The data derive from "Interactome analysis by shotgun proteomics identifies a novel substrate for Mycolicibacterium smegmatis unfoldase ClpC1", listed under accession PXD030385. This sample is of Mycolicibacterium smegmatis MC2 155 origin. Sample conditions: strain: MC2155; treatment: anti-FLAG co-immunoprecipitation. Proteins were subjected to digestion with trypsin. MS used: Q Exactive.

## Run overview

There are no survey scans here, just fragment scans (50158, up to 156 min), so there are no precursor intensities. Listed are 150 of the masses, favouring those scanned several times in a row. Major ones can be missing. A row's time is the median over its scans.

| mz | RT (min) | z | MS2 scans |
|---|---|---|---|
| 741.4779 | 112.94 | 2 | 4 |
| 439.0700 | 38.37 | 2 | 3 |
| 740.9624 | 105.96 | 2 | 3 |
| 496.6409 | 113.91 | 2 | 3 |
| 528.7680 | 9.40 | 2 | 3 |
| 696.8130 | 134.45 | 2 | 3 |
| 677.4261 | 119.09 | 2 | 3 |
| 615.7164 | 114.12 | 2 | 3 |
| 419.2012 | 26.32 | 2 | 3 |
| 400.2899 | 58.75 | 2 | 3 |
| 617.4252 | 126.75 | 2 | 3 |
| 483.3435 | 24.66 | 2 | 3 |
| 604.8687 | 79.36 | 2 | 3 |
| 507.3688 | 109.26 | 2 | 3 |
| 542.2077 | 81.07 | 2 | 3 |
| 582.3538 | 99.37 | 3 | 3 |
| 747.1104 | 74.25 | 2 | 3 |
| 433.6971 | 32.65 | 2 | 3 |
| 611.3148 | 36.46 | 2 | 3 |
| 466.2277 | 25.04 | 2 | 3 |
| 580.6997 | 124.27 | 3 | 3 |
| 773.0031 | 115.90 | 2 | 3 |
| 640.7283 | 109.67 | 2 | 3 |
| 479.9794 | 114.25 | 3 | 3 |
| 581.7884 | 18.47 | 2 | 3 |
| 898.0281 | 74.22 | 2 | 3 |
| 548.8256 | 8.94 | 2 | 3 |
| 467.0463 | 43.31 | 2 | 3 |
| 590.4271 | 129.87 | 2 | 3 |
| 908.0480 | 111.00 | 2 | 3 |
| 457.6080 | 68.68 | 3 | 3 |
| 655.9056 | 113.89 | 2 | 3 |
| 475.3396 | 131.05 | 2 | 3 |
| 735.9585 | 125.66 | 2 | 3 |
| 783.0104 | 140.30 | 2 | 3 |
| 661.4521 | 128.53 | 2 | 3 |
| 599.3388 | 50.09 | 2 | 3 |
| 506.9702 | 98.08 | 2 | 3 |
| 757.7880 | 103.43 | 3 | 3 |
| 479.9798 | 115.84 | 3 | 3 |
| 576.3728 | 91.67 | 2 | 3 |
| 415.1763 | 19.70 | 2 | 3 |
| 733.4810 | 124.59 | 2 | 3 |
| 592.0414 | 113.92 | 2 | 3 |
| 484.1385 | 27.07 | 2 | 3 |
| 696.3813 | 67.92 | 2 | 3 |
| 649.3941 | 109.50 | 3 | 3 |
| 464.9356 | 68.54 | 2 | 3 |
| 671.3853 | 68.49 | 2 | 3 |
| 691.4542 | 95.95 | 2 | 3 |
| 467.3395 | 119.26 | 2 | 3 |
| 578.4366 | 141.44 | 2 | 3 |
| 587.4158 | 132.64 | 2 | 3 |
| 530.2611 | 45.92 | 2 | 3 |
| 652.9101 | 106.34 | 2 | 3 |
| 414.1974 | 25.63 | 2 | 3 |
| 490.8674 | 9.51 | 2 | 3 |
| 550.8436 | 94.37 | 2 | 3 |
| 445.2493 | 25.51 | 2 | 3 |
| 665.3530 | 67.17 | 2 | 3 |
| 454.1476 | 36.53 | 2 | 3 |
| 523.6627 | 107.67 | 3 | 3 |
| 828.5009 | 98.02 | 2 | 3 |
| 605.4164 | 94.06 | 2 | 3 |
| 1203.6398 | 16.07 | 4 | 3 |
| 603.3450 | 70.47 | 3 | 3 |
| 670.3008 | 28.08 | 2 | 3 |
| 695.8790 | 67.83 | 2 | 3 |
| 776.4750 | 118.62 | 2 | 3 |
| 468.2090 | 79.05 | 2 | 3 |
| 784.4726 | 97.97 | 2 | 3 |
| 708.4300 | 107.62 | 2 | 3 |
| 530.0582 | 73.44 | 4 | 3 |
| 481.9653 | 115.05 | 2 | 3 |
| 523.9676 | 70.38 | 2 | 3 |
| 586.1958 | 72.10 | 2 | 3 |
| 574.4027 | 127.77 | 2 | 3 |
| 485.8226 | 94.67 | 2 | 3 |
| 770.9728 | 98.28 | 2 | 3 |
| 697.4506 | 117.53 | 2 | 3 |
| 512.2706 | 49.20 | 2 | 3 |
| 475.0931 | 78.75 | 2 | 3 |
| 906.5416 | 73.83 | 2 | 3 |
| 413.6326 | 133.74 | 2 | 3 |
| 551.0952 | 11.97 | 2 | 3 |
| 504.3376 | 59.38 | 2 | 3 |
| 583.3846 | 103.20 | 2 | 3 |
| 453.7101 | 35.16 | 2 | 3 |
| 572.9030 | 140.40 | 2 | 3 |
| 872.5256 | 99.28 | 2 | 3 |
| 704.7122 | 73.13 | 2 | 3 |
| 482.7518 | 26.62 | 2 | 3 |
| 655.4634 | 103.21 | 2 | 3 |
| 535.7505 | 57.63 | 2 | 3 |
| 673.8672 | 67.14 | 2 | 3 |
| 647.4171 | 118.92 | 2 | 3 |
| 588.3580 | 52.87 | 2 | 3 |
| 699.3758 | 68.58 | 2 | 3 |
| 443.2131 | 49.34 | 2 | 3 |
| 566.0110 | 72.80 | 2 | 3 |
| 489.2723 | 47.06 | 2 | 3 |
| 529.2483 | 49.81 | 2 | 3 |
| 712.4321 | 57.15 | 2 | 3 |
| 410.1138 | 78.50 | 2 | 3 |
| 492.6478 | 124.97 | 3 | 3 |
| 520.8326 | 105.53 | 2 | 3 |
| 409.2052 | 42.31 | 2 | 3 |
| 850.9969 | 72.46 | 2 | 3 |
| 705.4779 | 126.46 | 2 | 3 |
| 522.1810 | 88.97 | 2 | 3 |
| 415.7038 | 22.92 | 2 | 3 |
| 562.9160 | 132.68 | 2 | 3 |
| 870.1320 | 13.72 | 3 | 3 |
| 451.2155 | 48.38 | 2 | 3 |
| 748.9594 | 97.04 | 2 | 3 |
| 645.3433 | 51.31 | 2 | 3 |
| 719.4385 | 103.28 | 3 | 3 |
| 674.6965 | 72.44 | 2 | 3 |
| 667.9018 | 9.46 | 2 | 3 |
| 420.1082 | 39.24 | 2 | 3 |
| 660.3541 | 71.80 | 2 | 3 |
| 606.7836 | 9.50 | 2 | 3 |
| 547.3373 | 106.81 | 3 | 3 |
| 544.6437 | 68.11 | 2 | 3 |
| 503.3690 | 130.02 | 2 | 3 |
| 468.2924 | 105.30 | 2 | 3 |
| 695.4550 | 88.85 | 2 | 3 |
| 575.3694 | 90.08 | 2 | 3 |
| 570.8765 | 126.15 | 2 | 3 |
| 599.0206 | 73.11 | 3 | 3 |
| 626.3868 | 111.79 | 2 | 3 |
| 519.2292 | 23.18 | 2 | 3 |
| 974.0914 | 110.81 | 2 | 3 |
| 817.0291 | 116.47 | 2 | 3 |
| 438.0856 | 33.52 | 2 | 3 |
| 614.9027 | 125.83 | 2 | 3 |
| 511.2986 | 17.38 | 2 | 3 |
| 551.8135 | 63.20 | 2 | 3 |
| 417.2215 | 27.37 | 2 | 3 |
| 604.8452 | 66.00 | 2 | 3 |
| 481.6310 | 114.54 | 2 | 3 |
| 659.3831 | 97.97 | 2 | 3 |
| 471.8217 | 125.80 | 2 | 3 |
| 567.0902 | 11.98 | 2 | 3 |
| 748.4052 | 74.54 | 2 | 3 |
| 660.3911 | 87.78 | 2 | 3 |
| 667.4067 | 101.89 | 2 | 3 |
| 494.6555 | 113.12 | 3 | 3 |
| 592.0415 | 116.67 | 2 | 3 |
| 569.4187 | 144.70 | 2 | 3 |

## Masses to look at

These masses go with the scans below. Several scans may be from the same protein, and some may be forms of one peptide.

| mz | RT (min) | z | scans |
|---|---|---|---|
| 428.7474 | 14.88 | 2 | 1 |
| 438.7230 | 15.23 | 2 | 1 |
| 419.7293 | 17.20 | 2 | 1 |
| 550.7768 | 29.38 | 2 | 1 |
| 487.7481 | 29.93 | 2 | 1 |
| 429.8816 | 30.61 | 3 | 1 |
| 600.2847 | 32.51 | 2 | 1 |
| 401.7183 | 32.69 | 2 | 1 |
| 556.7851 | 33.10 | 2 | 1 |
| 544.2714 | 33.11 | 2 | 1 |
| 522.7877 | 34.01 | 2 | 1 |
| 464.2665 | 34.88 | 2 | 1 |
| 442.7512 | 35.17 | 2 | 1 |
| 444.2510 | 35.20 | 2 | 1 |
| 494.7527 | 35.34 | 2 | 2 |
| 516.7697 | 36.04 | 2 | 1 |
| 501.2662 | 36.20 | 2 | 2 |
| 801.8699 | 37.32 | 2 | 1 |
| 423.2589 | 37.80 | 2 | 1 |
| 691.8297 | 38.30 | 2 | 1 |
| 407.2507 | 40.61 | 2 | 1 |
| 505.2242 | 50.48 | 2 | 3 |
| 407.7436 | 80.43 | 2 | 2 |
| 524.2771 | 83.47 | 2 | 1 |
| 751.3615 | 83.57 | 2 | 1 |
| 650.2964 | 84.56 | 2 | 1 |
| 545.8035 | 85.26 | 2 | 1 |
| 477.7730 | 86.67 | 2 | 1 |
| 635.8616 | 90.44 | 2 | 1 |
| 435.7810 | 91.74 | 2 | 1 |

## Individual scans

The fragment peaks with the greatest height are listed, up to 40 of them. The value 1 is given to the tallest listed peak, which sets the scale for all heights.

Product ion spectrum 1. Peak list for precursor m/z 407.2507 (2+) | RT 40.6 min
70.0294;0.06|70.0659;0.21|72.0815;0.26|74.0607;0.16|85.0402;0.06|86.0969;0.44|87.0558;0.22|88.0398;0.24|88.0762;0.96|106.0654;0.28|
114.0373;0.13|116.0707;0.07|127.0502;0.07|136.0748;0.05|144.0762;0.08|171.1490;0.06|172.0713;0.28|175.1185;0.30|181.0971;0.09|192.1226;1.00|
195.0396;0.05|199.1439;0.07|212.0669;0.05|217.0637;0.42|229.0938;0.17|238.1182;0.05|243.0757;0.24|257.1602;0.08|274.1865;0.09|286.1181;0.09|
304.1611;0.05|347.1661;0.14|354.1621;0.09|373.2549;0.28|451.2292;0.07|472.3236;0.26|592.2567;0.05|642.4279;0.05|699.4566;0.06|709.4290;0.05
Fragment ions:
* 86.10 = imm L/I
* 175.12 = y1
* 373.25 = y3
* 172.07 = b2
* 72.08 = imm V
* 472.32 = y4
* 87.06 = a1
* 229.09 = b3
* 274.19 = y2
* 144.08 = a2
* 257.16 = y2-NH3
* 699.46 = y7
* 642.43 = y6
* 212.07 = b3-NH3
Best candidate: NGGLVVVR (prob. 0.99)
Source protein: Large ribosomal subunit protein uL3 (rplC, A0QSD1)

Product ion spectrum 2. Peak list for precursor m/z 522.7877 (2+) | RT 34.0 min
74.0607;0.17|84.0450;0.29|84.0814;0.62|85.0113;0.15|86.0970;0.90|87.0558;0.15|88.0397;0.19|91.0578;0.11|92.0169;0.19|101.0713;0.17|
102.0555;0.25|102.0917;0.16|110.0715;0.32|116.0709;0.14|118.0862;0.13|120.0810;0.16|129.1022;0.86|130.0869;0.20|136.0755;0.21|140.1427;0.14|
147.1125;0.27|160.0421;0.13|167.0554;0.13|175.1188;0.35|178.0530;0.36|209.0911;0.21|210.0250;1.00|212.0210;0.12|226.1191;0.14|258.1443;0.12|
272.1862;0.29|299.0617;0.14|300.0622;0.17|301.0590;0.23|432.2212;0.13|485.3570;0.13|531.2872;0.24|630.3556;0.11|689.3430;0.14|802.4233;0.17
Fragment ions:
* 86.10 = imm L/I
* 129.10 = y1-H2O
* 84.08 = imm K-NH3
* 84.05 = imm E-H2O
* 147.11 = y1
* 102.06 = imm E
* 130.09 = y1-NH3
* 88.04 = imm D
* 802.42 = y7
* 87.06 = a1
* 689.34 = y6
* 226.12 = b2-NH3
* 258.14 = y2-H2O
Best candidate: NKINDAIEK (prob. 0.90)
Source protein: Glutamate binding protein (MSMEG_2727, A0QVX3)

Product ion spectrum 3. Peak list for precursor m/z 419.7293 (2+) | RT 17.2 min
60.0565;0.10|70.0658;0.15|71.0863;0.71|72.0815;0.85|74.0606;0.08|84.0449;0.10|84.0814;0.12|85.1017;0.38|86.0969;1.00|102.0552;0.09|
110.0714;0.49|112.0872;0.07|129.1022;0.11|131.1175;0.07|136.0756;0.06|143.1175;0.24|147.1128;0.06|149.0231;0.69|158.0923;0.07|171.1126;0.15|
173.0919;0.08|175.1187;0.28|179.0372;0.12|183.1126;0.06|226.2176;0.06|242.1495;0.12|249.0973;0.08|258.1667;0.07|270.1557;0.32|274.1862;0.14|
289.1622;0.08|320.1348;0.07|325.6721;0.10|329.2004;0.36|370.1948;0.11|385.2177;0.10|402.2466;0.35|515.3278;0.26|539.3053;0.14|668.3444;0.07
Fragment ions:
* 86.10 = imm L/I
* 72.08 = imm V
* 110.07 = imm H
* 402.25 = y3
* 270.16 = y4^2
* 175.12 = y1
* 143.12 = a2
* 171.11 = b2
* 539.31 = y4
* 370.19 = y6^2
* 385.22 = y3-NH3
* 325.67 = y5-H2O^2
* 84.04 = imm E-H2O
* 102.06 = imm E
* 289.16 = y2
* 158.09 = y1-NH3
* 668.34 = y5
* 112.09 = imm R-NH3
Best candidate: VAEHLNR (prob. 0.95)
Source protein: 4-aminobutyrate aminotransferase (gabT, I7FWM6)

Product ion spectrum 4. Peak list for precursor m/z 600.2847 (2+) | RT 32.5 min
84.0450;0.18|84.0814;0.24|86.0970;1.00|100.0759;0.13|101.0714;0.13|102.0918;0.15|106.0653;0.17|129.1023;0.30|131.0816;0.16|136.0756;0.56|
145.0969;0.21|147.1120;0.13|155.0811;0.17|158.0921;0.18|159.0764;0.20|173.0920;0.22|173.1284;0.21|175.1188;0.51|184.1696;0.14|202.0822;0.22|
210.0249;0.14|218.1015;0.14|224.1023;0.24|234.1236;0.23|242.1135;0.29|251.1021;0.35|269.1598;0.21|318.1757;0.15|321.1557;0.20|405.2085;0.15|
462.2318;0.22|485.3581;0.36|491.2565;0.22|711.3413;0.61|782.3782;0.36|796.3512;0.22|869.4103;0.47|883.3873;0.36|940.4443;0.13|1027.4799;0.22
Fragment ions:
* 711.34 = y7
* 136.08 = imm Y
* 175.12 = y1
* 869.41 = y9
* 782.38 = y8
* 251.10 = internal YS
* 242.11 = b3-H2O
* 1027.48 = y11
* 491.26 = y5
* 173.09 = b2
* 796.35 = b9
* 145.10 = a2
* 159.08 = internal SA
* 158.09 = y1-NH3
* 155.08 = b2-H2O
* 131.08 = internal SA-CO
* 940.44 = y10
Best candidate: ATSASAGYSSAAR (prob. 0.99)
Source protein: Uncharacterized protein (MSMEI_0215, I7G1D9)

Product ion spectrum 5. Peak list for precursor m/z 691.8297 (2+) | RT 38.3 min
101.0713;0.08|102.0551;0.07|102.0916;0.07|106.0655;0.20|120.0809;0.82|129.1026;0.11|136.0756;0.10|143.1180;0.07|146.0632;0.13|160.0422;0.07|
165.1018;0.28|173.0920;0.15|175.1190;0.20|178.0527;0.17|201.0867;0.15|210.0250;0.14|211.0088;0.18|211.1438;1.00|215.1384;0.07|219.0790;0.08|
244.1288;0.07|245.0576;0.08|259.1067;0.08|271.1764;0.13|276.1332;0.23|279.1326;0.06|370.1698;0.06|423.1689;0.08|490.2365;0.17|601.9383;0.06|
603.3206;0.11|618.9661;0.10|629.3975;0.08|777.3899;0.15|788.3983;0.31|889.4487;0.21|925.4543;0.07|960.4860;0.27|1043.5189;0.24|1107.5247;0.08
Fragment ions:
* 120.08 = imm F
* 788.40 = y7
* 960.49 = y9
* 1043.52 = y10-CH4SO
* 276.13 = b2
* 889.45 = y8
* 175.12 = y1
* 490.24 = y4
* 603.32 = y5
* 101.07 = imm Q
* 1107.52 = y10
* 259.11 = b2-NH3
* 423.17 = b3
Best candidate: FQM[+15.9949]ATGQLSNNR (prob. 0.99)
Source protein: Large ribosomal subunit protein uL29 (rpmC, A0QSD9)

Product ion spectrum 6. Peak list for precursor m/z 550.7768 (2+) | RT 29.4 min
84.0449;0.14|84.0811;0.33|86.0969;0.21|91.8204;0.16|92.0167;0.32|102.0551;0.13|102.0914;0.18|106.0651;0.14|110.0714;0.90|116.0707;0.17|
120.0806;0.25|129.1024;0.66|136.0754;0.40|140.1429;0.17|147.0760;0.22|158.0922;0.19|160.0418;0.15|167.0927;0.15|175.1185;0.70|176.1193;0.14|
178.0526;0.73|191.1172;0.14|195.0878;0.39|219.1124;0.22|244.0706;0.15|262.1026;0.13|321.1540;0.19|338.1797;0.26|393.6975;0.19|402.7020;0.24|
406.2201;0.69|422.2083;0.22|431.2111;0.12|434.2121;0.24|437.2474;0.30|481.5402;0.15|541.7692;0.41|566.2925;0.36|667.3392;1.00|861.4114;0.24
Fragment ions:
* 667.34 = y5
* 110.07 = imm H
* 175.12 = y1
* 406.22 = a4
* 541.77 = precursor-H2O^2
* 136.08 = imm Y
* 195.09 = internal GH
* 566.29 = y4
* 84.08 = imm K-NH3
* 437.25 = y3
* 338.18 = y2
* 434.21 = b4
* 402.70 = y6^2
* 861.41 = y7
* 422.21 = y7-H2O^2
* 321.15 = y2-NH3
* 393.70 = y6-H2O^2
* 158.09 = y1-NH3
* 167.09 = internal GH-CO
* 84.04 = a1
* 102.06 = imm E
* 431.21 = y7^2
Best candidate: [-17.0265]-QKGHTEVYR (prob. 0.99)
Source protein: Nitrogen regulatory protein P-II (MSMEG_2426, A0QV28)

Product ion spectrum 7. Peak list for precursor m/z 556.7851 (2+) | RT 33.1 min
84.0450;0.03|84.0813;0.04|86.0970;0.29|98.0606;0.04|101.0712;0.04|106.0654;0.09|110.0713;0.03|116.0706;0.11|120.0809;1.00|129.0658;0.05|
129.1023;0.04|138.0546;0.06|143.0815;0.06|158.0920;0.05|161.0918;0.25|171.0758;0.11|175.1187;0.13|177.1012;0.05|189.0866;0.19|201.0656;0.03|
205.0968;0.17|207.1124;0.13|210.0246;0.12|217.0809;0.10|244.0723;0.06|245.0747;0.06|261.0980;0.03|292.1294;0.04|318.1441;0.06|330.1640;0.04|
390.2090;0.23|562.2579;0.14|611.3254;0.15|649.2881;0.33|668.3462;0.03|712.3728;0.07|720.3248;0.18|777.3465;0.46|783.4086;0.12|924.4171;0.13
Fragment ions:
* 86.10 = imm L/I
* 189.09 = a2
* 611.33 = y5
* 175.12 = y1
* 783.41 = y7
* 217.08 = b2
* 712.37 = y6
* 158.09 = y1-NH3
* 330.16 = b3
* 110.07 = imm H
Best candidate: TDIATPTHTR (prob. 0.90)
Source protein: Endoribonuclease L-PSP superfamily protein (MSMEG_1681, A0QT19)

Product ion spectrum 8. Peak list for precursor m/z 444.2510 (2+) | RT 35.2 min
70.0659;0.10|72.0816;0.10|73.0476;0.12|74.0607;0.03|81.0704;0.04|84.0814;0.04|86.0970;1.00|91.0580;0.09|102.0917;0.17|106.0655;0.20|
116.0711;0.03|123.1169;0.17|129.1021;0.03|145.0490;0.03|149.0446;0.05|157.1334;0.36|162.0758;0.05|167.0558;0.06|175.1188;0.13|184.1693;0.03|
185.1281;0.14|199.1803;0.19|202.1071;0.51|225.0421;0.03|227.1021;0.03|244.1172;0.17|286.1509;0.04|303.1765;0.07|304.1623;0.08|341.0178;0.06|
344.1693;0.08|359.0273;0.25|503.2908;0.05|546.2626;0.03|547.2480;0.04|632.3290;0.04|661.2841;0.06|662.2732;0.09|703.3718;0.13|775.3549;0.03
Fragment ions:
* 86.10 = imm L/I
* 157.13 = a2
* 185.13 = b2
* 703.37 = y6
* 175.12 = y1
* 72.08 = imm V
* 303.18 = y2
* 503.29 = y4
* 632.33 = y5
* 286.15 = y2-NH3
* 74.06 = imm T
Best candidate: ALAETVQR (prob. 0.98)
Source protein: UvrABC system protein C (uvrC, A0QWV6)

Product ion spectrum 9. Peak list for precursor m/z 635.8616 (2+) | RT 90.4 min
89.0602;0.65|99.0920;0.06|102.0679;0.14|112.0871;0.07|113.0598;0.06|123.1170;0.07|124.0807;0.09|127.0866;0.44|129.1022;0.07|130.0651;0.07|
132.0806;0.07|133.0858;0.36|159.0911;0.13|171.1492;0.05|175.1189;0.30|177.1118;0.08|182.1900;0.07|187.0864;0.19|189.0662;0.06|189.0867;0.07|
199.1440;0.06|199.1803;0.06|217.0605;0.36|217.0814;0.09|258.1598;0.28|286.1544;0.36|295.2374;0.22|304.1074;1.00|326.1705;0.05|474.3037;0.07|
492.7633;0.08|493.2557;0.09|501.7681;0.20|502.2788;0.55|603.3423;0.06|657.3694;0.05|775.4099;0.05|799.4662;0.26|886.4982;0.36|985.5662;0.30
Fragment ions:
* 286.15 = b2
* 886.50 = y8
* 985.57 = y9
* 175.12 = y1
* 258.16 = a2
* 799.47 = y7
* 159.09 = imm W
* 474.30 = y4
* 112.09 = imm R-NH3
* 603.34 = y5
* 326.17 = internal PVE
Best candidate: VWVSPVETVVR (prob. 0.99)
Source protein: Nitrogen regulatory protein P-II (MSMEG_2426, A0QV28)

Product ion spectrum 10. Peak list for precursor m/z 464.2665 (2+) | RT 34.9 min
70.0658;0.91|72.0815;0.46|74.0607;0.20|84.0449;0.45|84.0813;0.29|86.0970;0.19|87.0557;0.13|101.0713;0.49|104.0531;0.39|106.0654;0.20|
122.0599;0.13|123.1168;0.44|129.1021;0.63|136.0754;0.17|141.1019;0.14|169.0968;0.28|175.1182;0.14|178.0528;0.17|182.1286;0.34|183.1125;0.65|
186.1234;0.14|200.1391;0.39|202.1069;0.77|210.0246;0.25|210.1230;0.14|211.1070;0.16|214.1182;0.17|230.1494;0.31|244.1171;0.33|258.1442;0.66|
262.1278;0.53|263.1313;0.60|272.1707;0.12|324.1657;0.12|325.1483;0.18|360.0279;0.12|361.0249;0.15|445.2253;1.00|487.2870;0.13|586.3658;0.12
Fragment ions:
* 70.07 = imm P
* 258.14 = y3
* 101.07 = a1
* 72.08 = imm V
* 84.04 = imm Q-NH3
* 200.14 = a2
* 84.08 = imm K-NH3
* 74.06 = imm T
* 325.15 = b3-NH3
* 211.11 = b2-NH3
* 210.12 = b2-H2O
* 487.29 = y5
* 87.06 = imm N
* 324.17 = b3-H2O
* 586.37 = y6
Best candidate: QVNVTKPAA (prob. 0.90)
Source protein: Lipoarabinomannan carrier protein LprG (lprG, A0QWU8)

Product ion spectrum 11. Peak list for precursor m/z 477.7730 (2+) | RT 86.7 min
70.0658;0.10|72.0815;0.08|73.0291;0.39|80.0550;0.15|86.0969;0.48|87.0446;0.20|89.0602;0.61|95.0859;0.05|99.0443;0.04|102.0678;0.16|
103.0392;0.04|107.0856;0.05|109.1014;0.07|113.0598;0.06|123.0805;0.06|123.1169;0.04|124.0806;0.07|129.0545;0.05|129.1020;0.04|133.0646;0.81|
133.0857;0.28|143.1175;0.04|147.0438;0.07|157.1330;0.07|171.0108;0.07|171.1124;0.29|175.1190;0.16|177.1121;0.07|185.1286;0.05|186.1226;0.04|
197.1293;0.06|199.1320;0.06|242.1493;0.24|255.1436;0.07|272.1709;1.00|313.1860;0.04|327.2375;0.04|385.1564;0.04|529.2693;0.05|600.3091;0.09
Fragment ions:
* 272.17 = y2
* 86.10 = imm L/I
* 171.11 = b2
* 242.15 = b3
* 175.12 = y1
* 70.07 = imm P
* 600.31 = y6
* 255.14 = y2-NH3
* 529.27 = y5
* 313.19 = internal GALA
* 143.12 = a2
Best candidate: LGALAAADPR (prob. 0.99)
Source protein: 4-aminobutyrate aminotransferase (gabT, I7FWM6)

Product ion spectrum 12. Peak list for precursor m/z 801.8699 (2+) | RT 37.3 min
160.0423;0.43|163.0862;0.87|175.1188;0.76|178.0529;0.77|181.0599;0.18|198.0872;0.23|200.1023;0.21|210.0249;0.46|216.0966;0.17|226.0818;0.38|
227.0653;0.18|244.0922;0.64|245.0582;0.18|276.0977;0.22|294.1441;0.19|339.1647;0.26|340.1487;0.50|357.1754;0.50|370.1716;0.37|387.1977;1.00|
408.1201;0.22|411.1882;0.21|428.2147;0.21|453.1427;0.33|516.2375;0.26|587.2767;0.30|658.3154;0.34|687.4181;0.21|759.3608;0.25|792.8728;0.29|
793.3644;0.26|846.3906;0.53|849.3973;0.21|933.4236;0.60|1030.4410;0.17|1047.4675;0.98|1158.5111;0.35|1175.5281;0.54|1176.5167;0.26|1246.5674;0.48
Fragment ions:
* 387.20 = y3
* 1047.47 = y10
* 175.12 = y1
* 244.09 = b2
* 933.42 = y9
* 1175.53 = y11
* 846.39 = y8
* 340.15 = b3-NH3
* 357.18 = b3
* 1246.57 = y12
* 226.08 = b2-H2O
* 370.17 = y3-NH3
* 1158.51 = y11-NH3
* 658.32 = y6
* 587.28 = y5
* 792.87 = precursor-H2O^2
* 516.24 = y4
* 793.36 = precursor-NH3^2
* 339.16 = b3-H2O
* 759.36 = y7
* 200.10 = internal AQ
* 411.19 = b4-NH3
* 428.21 = b4
* 227.07 = b2-NH3
* 1030.44 = y10-NH3
* 216.10 = a2
Best candidate: QDLAQNSSTAAEPDR (prob. 0.99)
Source protein: Pyruvate dehydrogenase E1 component (aceE, A0R0B0)

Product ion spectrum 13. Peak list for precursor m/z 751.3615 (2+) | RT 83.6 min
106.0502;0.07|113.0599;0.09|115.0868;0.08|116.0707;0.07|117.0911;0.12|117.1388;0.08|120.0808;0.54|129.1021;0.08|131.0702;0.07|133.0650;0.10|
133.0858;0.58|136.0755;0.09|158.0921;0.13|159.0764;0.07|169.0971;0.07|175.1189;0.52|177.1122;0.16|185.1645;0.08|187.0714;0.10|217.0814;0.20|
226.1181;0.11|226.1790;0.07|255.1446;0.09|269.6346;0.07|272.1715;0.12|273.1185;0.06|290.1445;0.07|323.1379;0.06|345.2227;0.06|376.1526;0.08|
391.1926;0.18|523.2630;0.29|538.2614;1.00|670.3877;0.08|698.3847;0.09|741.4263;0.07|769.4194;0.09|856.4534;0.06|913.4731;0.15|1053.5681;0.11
Fragment ions:
* 217.08 = y2-H2O
* 913.47 = b9
* 769.42 = b7
* 698.38 = b6
* 670.39 = a6
* 106.05 = y1
* 741.43 = a7
* 856.45 = b8
Best candidate: ERELGLASGPAGEES (prob. 0.90)
Source protein: Large ribosomal subunit protein uL29 (rpmC, A0QSD9)

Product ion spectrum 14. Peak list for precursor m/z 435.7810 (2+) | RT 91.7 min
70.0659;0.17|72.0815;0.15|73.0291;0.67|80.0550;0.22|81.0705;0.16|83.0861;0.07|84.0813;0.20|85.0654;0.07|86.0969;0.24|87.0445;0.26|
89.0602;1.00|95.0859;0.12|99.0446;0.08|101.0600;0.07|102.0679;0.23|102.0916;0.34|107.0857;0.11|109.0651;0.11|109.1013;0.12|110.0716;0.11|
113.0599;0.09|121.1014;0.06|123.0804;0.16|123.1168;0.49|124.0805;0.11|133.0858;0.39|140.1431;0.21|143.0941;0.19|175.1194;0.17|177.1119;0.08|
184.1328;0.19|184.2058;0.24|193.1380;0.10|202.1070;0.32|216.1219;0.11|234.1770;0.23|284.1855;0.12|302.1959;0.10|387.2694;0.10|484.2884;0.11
Fragment ions:
* 86.10 = imm L/I
* 175.12 = y1
* 72.08 = imm V
* 484.29 = b4
* 387.27 = y3
Best candidate: RVIDLVR (prob. 0.75); something unlisted (prob. 0.25)
Source protein: Large ribosomal subunit protein uL22 (rplV, A0QSD6) (or a close relative), if the peptide is right

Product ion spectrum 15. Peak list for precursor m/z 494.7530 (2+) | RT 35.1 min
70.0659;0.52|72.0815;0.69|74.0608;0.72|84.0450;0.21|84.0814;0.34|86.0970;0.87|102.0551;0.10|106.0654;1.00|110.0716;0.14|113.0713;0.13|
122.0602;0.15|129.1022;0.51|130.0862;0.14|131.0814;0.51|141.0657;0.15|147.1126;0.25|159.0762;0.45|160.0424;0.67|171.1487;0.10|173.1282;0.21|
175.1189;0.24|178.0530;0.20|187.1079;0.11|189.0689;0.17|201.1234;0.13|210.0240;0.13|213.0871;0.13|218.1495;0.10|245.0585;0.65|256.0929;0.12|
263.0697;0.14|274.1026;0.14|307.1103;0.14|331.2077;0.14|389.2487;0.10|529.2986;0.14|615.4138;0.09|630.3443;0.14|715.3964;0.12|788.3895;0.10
Fragment ions:
* 86.10 = imm L/I
* 74.06 = a1
* 70.07 = imm P
* 129.10 = y1-H2O
* 131.08 = a2
* 159.08 = b2
* 84.08 = imm K-NH3
* 147.11 = y1
* 84.05 = imm E-H2O
* 141.07 = b2-H2O
* 130.09 = y1-NH3
* 274.10 = b3
* 715.40 = y7
* 256.09 = b3-H2O
* 102.06 = imm E
Best candidate: TGDGPLEATK (prob. 0.90)
Source protein: DUF3117 domain-containing protein (MSMEG_5081, A0R2E3)

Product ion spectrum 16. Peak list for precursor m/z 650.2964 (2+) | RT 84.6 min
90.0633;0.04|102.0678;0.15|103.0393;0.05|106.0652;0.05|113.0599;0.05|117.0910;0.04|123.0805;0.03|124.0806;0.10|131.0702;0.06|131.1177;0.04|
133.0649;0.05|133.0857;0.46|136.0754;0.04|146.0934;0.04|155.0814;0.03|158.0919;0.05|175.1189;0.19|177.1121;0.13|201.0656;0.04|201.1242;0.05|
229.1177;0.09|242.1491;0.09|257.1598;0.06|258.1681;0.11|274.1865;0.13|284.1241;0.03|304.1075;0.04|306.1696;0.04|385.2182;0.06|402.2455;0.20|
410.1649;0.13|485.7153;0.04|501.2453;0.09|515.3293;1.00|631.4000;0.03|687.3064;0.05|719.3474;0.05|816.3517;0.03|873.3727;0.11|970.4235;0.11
Fragment ions:
* 175.12 = y1
* 873.37 = y7
* 970.42 = y8
* 229.12 = b2
* 501.25 = y3
* 687.31 = y5
* 158.09 = y1-NH3
* 201.12 = a2
* 485.72 = y8^2
* 136.08 = imm Y
* 816.35 = y6
* 284.12 = internal PGE
Best candidate: IDTPGEADYYR (prob. 0.99)
Source protein: Aconitate hydratase A (acnA, A0QX20)

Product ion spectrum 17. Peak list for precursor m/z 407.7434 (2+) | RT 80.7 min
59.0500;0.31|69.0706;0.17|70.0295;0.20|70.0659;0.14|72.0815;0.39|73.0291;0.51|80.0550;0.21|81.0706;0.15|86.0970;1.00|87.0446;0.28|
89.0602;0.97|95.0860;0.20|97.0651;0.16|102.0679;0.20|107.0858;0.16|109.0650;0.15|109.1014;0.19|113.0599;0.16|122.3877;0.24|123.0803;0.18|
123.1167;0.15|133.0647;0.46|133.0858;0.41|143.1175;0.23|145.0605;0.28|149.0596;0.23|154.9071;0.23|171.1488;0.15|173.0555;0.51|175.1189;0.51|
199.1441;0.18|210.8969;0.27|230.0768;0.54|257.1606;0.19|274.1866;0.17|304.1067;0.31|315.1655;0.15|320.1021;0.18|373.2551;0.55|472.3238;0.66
Against scan 1, this peptide measures about 0.99 Da heavier. Shared peaks include that scan's y1, y2, y3 and y4. Shifted by that mass: scan 1's b2 to 173.06, b3 to 230.08.
Fragment ions:
* 86.10 = imm L/I
* 472.32 = y4
* 373.26 = y3
* 230.08 = b3
* 175.12 = y1
* 173.06 = b2
* 72.08 = imm V
* 145.06 = a2
* 257.16 = y2-NH3
* 274.19 = y2
Best candidate: N[+0.9840]GGLVVVR (prob. 0.98)
Source protein: Large ribosomal subunit protein uL3 (rplC, A0QSD1)

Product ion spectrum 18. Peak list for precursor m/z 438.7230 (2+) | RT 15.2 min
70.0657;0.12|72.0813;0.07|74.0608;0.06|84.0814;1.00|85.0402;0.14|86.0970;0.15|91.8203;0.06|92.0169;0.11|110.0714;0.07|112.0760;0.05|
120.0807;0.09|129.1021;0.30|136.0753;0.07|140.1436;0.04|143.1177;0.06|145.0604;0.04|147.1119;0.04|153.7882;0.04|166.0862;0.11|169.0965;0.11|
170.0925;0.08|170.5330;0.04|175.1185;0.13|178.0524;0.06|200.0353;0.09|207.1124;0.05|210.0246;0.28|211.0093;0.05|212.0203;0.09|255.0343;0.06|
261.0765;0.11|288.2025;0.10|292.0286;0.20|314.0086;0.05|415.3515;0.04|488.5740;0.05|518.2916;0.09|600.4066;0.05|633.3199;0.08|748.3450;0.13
Fragment ions:
* 84.08 = imm K-NH3
* 86.10 = imm L/I
* 175.12 = y1
* 748.35 = y6
* 288.20 = y2
* 518.29 = y4
* 633.32 = y5
* 74.06 = imm T
Best candidate: KDDTELR (prob. 0.90)
Source protein: Glutamate binding protein (MSMEG_2727, A0QVX3)

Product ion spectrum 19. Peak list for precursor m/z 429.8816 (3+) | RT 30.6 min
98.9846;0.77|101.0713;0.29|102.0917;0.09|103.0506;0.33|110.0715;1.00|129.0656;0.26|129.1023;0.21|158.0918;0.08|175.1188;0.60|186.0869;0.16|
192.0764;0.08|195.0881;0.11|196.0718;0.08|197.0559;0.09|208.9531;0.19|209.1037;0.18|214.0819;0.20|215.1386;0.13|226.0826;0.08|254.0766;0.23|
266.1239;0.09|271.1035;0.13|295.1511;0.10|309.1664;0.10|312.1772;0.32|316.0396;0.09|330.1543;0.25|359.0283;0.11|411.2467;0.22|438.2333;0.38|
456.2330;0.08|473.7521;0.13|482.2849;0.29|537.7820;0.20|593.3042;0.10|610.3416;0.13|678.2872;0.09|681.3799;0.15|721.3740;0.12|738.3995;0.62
Fragment ions:
* 110.07 = imm H
* 738.40 = y7
* 175.12 = y1
* 438.23 = y8^2
* 312.18 = y2
* 482.28 = y4
* 101.07 = imm Q
* 129.07 = internal GA
* 254.08 = b3-NH3
* 411.25 = y3
* 537.78 = y11^2
* 214.08 = b2
* 209.10 = internal AH
* 186.09 = a2
* 681.38 = y6
* 473.75 = y9^2
* 610.34 = y5
* 271.10 = b3
* 721.37 = y7-NH3
* 195.09 = internal HG
* 295.15 = y2-NH3
* 197.06 = b2-NH3
* 266.12 = internal AHG
* 158.09 = y1-NH3
* 196.07 = b2-H2O
Best candidate: [+27.9949]-GQGAAHGAQAVHR (prob. 0.85); something unlisted (prob. 0.15)
Source protein: Large ribosomal subunit protein uL3 (rplC, A0QSD1)

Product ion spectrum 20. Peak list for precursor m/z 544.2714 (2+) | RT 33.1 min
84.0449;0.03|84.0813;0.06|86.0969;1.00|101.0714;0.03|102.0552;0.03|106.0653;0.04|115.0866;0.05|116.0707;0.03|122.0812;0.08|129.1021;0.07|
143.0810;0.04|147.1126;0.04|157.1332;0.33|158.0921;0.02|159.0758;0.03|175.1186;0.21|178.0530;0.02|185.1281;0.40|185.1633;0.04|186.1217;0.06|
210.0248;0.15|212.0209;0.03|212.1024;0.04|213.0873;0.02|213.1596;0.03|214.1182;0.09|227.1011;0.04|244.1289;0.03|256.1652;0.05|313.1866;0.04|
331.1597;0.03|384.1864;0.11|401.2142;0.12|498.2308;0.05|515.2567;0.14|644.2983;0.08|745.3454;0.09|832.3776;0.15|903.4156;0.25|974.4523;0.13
Fragment ions:
* 86.10 = imm L/I
* 185.13 = b2
* 157.13 = a2
* 903.42 = y8
* 175.12 = y1
* 832.38 = y7
* 515.26 = y4
* 974.45 = y9
* 401.21 = y3
* 384.19 = y3-NH3
* 745.35 = y6
* 644.30 = y5
* 115.09 = internal AA-CO
* 256.17 = b3
* 498.23 = y4-NH3
* 143.08 = internal AA
* 212.10 = internal NP
* 227.10 = internal PE
* 84.04 = imm E-H2O
* 159.08 = internal AS
* 331.16 = internal AAST
* 102.06 = imm E
* 158.09 = y1-NH3
Best candidate: IAASTENPER (prob. 0.99)
Source protein: 3-hydroxybutyryl-CoA dehydrogenase FadB2 (fadB2, I7F734)

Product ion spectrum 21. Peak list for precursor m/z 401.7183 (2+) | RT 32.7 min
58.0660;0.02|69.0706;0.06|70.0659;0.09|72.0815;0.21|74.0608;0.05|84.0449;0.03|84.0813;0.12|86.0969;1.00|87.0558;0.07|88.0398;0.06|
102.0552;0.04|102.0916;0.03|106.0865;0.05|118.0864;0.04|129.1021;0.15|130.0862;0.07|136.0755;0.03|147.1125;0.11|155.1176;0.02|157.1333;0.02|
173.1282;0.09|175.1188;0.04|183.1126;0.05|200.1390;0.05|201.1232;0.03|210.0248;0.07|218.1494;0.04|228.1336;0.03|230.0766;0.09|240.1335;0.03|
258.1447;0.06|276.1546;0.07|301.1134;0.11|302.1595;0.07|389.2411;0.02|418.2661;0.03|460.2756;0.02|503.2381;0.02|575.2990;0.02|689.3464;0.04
Fragment ions:
* 86.10 = imm L/I
* 129.10 = y1-H2O
* 84.08 = imm K-NH3
* 301.11 = internal NDA
* 147.11 = y1
* 230.08 = internal ND
* 276.15 = y2
* 130.09 = y1-NH3
* 87.06 = imm N
* 88.04 = imm D
* 258.14 = y2-H2O
* 200.14 = a2
* 102.06 = imm E
* 689.35 = y6
* 84.04 = imm E-H2O
* 228.13 = b2
* 460.28 = y4
* 389.24 = y3
* 575.30 = y5
Best candidate: INDAIEK (prob. 0.99)
Source protein: Glutamate binding protein (MSMEG_2727, A0QVX3)

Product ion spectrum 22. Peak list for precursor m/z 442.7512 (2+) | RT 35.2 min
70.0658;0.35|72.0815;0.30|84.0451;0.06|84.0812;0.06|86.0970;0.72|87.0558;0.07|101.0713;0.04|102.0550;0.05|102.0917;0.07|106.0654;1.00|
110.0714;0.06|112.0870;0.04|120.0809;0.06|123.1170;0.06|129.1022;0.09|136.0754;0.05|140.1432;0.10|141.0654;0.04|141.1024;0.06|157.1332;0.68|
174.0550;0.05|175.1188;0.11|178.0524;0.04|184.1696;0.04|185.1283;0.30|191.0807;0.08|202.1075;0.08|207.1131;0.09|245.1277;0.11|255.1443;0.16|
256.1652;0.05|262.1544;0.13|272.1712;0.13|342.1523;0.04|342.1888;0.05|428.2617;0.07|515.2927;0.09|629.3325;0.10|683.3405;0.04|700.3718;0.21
Fragment ions:
* 86.10 = imm L/I
* 157.13 = a2
* 70.07 = imm P
* 72.08 = imm V
* 185.13 = b2
* 700.37 = y7
* 255.14 = y2-NH3
* 272.17 = y2
* 175.12 = y1
* 629.33 = y6
* 515.29 = y5
* 428.26 = y4
* 87.06 = imm N
* 256.17 = b3
* 683.34 = y7-NH3
* 112.09 = imm R-NH3
Best candidate: AIANSGVPR (prob. 0.99)
Source protein: Aldo-keto reductase MSMEG_2408/MSMEI_2347 (MSMEG_2408, A0QV10)

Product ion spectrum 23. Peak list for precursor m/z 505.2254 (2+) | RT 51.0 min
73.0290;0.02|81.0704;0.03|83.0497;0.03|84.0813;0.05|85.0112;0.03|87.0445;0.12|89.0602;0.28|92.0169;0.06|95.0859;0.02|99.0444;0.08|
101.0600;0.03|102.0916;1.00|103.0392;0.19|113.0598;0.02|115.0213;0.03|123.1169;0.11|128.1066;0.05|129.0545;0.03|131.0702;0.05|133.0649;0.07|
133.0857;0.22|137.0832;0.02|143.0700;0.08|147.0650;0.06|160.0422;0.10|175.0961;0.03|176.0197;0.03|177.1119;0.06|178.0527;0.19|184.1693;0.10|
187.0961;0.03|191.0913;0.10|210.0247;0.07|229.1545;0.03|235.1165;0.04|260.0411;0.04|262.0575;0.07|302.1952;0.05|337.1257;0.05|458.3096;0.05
Fragment ions: none made
Best candidate: unidentified

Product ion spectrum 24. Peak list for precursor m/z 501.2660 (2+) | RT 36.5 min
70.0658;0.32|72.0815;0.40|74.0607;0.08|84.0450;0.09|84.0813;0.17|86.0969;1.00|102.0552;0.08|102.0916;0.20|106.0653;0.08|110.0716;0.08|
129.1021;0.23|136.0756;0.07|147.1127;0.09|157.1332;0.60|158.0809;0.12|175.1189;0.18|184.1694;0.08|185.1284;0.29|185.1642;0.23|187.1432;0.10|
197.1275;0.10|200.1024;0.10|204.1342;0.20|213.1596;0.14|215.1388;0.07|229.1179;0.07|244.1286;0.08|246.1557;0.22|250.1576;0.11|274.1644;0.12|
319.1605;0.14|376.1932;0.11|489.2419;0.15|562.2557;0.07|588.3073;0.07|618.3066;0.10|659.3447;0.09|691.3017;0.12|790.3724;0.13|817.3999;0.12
Fragment ions:
* 86.10 = imm L/I
* 157.13 = a2
* 72.08 = imm V
* 185.13 = b2
* 129.10 = y1-H2O
* 204.13 = y2
* 84.08 = imm K-NH3
* 319.16 = y3
* 817.40 = y8
* 200.10 = internal AQ
* 618.31 = y6
* 147.11 = y1
* 84.05 = imm E-H2O
* 102.06 = imm E
Best candidate: ALAQEAVDGK (prob. 0.99)
Source protein: Decaprenyl diphosphate synthase (uppS, A0R0S4)

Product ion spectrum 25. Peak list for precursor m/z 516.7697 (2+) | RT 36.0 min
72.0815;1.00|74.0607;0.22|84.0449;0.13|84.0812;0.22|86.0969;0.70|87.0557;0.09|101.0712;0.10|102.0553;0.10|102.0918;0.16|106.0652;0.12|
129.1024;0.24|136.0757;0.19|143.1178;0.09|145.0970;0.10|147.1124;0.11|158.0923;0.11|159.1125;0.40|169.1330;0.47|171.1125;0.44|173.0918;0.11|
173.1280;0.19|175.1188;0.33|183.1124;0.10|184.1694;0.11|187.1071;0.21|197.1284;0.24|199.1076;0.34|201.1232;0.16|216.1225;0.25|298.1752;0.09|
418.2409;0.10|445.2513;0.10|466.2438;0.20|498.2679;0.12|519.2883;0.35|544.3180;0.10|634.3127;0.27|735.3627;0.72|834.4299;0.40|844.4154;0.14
Fragment ions:
* 72.08 = imm V
* 735.36 = y7
* 169.13 = internal PV-CO
* 171.11 = a2
* 834.43 = y8
* 519.29 = y5
* 199.11 = b2
* 175.12 = y1
* 634.31 = y6
* 197.13 = internal PV
* 74.06 = a1
* 466.24 = y9^2
* 173.13 = internal VT-CO
* 201.12 = internal VT
* 158.09 = y1-NH3
* 183.11 = internal VT-H2O
* 418.24 = y4
* 298.18 = b3
Best candidate: TPVTDTVGSR (prob. 0.99)
Source protein: Uracil phosphoribosyltransferase (upp, A0QT32)

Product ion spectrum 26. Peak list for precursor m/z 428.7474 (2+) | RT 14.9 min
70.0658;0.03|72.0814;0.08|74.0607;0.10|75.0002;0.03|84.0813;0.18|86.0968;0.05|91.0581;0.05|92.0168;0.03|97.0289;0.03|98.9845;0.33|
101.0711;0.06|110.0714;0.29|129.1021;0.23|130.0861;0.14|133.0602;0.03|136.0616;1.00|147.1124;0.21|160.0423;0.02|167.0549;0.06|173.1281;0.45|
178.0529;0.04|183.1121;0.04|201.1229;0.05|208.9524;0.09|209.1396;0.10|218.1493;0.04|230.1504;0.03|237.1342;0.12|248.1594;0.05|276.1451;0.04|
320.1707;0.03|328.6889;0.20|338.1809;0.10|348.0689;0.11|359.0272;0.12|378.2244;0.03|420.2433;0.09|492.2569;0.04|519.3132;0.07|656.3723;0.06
Fragment ions:
* 173.13 = a2
* 110.07 = imm H
* 129.10 = y1-H2O
* 147.11 = y1
* 328.69 = y6^2
* 84.08 = imm K-NH3
* 130.09 = y1-NH3
* 237.13 = internal VH
* 338.18 = b3
* 209.14 = internal VH-CO
* 74.06 = a1
* 420.24 = y4
* 72.08 = imm V
* 519.31 = y5
* 656.37 = y6
* 248.16 = y2
* 201.12 = b2
* 183.11 = b2-H2O
* 320.17 = b3-H2O
* 230.15 = y2-H2O
* 378.22 = y7^2
Best candidate: TVHVTATK (prob. 0.99)
Source protein: Aconitate hydratase A (acnA, A0QX20)

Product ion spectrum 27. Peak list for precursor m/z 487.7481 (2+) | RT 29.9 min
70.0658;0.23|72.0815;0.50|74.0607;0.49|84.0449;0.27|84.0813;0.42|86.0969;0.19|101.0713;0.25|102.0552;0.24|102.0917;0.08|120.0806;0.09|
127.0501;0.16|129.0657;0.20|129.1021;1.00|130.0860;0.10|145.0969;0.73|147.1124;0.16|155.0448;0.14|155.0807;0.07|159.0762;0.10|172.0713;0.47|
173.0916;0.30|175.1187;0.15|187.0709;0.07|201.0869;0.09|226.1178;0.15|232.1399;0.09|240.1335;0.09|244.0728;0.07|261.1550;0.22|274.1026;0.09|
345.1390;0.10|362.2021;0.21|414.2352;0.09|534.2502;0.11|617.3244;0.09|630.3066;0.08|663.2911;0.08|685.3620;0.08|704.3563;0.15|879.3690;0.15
Fragment ions:
* 129.10 = y1-H2O
* 72.08 = imm V
* 172.07 = b2
* 84.08 = imm K-NH3
* 261.16 = y2
* 147.11 = y1
* 704.36 = y7
* 155.04 = b2-NH3
* 130.09 = y1-NH3
* 345.14 = internal SADA
* 274.10 = internal SAD
* 414.24 = y4-NH3
* 617.32 = y6
Best candidate: GNVSADAVNK (prob. 0.95)
Source protein: Lipoarabinomannan carrier protein LprG (lprG, A0QWU8)

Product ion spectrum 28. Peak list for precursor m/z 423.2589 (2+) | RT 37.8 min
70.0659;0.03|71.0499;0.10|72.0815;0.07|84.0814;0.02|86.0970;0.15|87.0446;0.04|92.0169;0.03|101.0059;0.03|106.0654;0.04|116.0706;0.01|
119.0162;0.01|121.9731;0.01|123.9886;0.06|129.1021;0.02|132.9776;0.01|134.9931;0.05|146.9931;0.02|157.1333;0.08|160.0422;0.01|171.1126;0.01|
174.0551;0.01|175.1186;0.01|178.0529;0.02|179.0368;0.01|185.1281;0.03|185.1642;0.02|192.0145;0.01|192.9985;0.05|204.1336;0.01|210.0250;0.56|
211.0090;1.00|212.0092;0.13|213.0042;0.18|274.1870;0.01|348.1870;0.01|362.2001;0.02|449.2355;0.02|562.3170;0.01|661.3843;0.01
Fragment ions:
* 86.10 = imm L/I
* 157.13 = a2
* 72.08 = imm V
* 185.13 = b2
* 449.24 = y5
* 129.10 = y1-H2O
* 84.08 = imm K-NH3
* 348.19 = y4
* 661.38 = y7
* 562.32 = y6
* 204.13 = y2
Best candidate: AIVLTGSGK (prob. 0.90)
Source protein: Delta3,5-delta2,4-dienoyl-CoA isomerase (MSMEG_6353, A0R5Y0)

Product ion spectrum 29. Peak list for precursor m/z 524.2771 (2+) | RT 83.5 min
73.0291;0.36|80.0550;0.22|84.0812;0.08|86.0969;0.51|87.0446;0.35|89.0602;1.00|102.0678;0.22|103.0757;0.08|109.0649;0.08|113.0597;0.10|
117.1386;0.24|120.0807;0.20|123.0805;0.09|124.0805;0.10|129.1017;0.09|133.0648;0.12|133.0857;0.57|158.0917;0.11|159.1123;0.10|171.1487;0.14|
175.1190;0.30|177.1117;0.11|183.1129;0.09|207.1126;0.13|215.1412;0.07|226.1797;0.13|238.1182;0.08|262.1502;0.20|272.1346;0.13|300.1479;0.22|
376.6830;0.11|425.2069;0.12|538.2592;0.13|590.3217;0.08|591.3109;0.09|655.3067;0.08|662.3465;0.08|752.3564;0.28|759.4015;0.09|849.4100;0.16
Fragment ions:
* 175.12 = y1
* 158.09 = y1-NH3
* 159.11 = a2
* 759.40 = y7
Best candidate: SVTEVADVAR at M+1 (prob. 0.40); EGTVARTASR (prob. 0.05); something unlisted (prob. 0.55)
Another sequence also explains some of the peaks.
Source protein: phosphoenolpyruvate--glycerone phosphotransferase (MSMEI_2075, I7G5S2), if the peptide is right

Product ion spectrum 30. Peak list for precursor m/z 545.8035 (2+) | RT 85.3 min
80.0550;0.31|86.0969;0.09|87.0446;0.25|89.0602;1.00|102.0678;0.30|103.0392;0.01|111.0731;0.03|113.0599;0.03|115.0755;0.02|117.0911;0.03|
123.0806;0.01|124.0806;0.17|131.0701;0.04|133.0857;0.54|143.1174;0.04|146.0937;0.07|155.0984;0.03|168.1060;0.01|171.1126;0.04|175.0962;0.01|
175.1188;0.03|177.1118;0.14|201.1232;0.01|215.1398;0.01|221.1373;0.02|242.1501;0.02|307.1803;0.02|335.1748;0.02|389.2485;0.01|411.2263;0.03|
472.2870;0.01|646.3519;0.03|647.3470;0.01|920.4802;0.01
Fragment ions:
* 86.10 = imm L/I
* 143.12 = a2
* 171.11 = b2
* 175.12 = y1
* 242.15 = b3
* 920.48 = y9
Best candidate: AVAAALQAGYR (prob. 0.90)
Source protein: Aldo-keto reductase MSMEG_2408/MSMEI_2347 (MSMEG_2408, A0QV10)

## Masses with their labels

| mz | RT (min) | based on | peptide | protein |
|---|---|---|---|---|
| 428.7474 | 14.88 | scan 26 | TVHVTATK | acnA |
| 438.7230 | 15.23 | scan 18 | KDDTELR | Glutamate binding protein (A0QVX3) |
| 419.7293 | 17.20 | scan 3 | VAEHLNR | gabT |
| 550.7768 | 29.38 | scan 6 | [-17.0265]-QKGHTEVYR | Nitrogen regulatory protein P-II (A0QV28) |
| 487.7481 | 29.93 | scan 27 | GNVSADAVNK | lprG |
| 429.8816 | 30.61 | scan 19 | [+27.9949]-GQGAAHGAQAVHR | rplC |
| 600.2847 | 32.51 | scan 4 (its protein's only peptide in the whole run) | ATSASAGYSSAAR | Uncharacterized protein (I7G1D9) (rests on one peptide) |
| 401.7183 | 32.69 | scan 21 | INDAIEK | Glutamate binding protein (A0QVX3) |
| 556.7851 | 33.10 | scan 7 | TDIATPTHTR | Endoribonuclease L-PSP superfamily protein (A0QT19) |
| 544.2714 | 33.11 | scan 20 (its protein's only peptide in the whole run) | IAASTENPER | fadB2 (rests on one peptide) |
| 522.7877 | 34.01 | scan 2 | NKINDAIEK | Glutamate binding protein (A0QVX3) |
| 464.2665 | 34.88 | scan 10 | QVNVTKPAA | lprG |
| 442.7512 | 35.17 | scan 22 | AIANSGVPR | MSMEG_2408 |
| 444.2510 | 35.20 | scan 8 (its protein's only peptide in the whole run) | ALAETVQR | uvrC (rests on one peptide) |
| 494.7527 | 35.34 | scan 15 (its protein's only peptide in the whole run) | TGDGPLEATK | DUF3117 domain-containing protein (A0R2E3) (rests on one peptide) |
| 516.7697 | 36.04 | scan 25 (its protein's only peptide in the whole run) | TPVTDTVGSR | upp (rests on one peptide) |
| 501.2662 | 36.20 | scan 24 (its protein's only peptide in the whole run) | ALAQEAVDGK | uppS (rests on one peptide) |
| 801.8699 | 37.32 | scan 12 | QDLAQNSSTAAEPDR | aceE |
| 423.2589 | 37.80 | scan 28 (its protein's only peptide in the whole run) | AIVLTGSGK | Delta3,5-delta2,4-dienoyl-CoA isomerase (A0R5Y0) (rests on one peptide) |
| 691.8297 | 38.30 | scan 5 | FQM[+15.9949]ATGQLSNNR | rpmC |
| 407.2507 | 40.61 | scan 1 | NGGLVVVR | rplC |
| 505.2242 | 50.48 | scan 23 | unknown | - |
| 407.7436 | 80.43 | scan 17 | N[+0.9840]GGLVVVR | rplC |
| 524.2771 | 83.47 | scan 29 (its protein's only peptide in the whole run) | SVTEVADVAR at M+1 (only a guess) | phosphoenolpyruvate--glycerone phosphotransferase (I7G5S2), if the peptide is right (rests on one peptide) |
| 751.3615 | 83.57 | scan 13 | ERELGLASGPAGEES | rpmC |
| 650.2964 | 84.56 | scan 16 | IDTPGEADYYR | acnA |
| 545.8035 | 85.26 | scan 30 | AVAAALQAGYR | MSMEG_2408 |
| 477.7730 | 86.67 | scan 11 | LGALAAADPR | gabT |
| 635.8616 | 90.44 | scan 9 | VWVSPVETVVR | Nitrogen regulatory protein P-II (A0QV28) |
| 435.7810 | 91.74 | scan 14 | RVIDLVR (uncertain) | rplV (or a close relative), if the peptide is right |

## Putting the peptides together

- Scans 1, 17 and 19: 2 peptides of Large ribosomal subunit protein uL3 (rplC, A0QSD1). These scans cover residues 134-146 and 202-209 of its 217 residues.
- Scans 2, 18 and 21: 3 peptides of Glutamate binding protein (MSMEG_2727, A0QVX3). These scans cover residues 227-242 of its 273 residues.
- Scans 3 and 11: 2 peptides of 4-aminobutyrate aminotransferase (gabT, I7FWM6). These scans cover residues 111-117 and 359-368 of its 448 residues.
- Scans 5 and 13: 2 peptides of Large ribosomal subunit protein uL29 (rpmC, A0QSD9). These scans cover residues 34-45 and 63-77 of its 77 residues.
- Scans 6 and 9: 2 peptides of Nitrogen regulatory protein P-II (MSMEG_2426, A0QV28). These scans cover residues 39-47 and 91-101 of its 112 residues.
- Scans 10 and 27: 2 peptides of Lipoarabinomannan carrier protein LprG (lprG, A0QWU8). These scans cover residues 172-181 and 228-236 of its 236 residues.
- Scans 16 and 26: 2 peptides of Aconitate hydratase A (acnA, A0QX20). These scans cover residues 895-902 and 916-926 of its 943 residues.
- Scans 22 and 30: 2 peptides of Aldo-keto reductase MSMEG_2408/MSMEI_2347 (MSMEG_2408, A0QV10). These scans cover residues 31-41 and 58-66 of its 275 residues.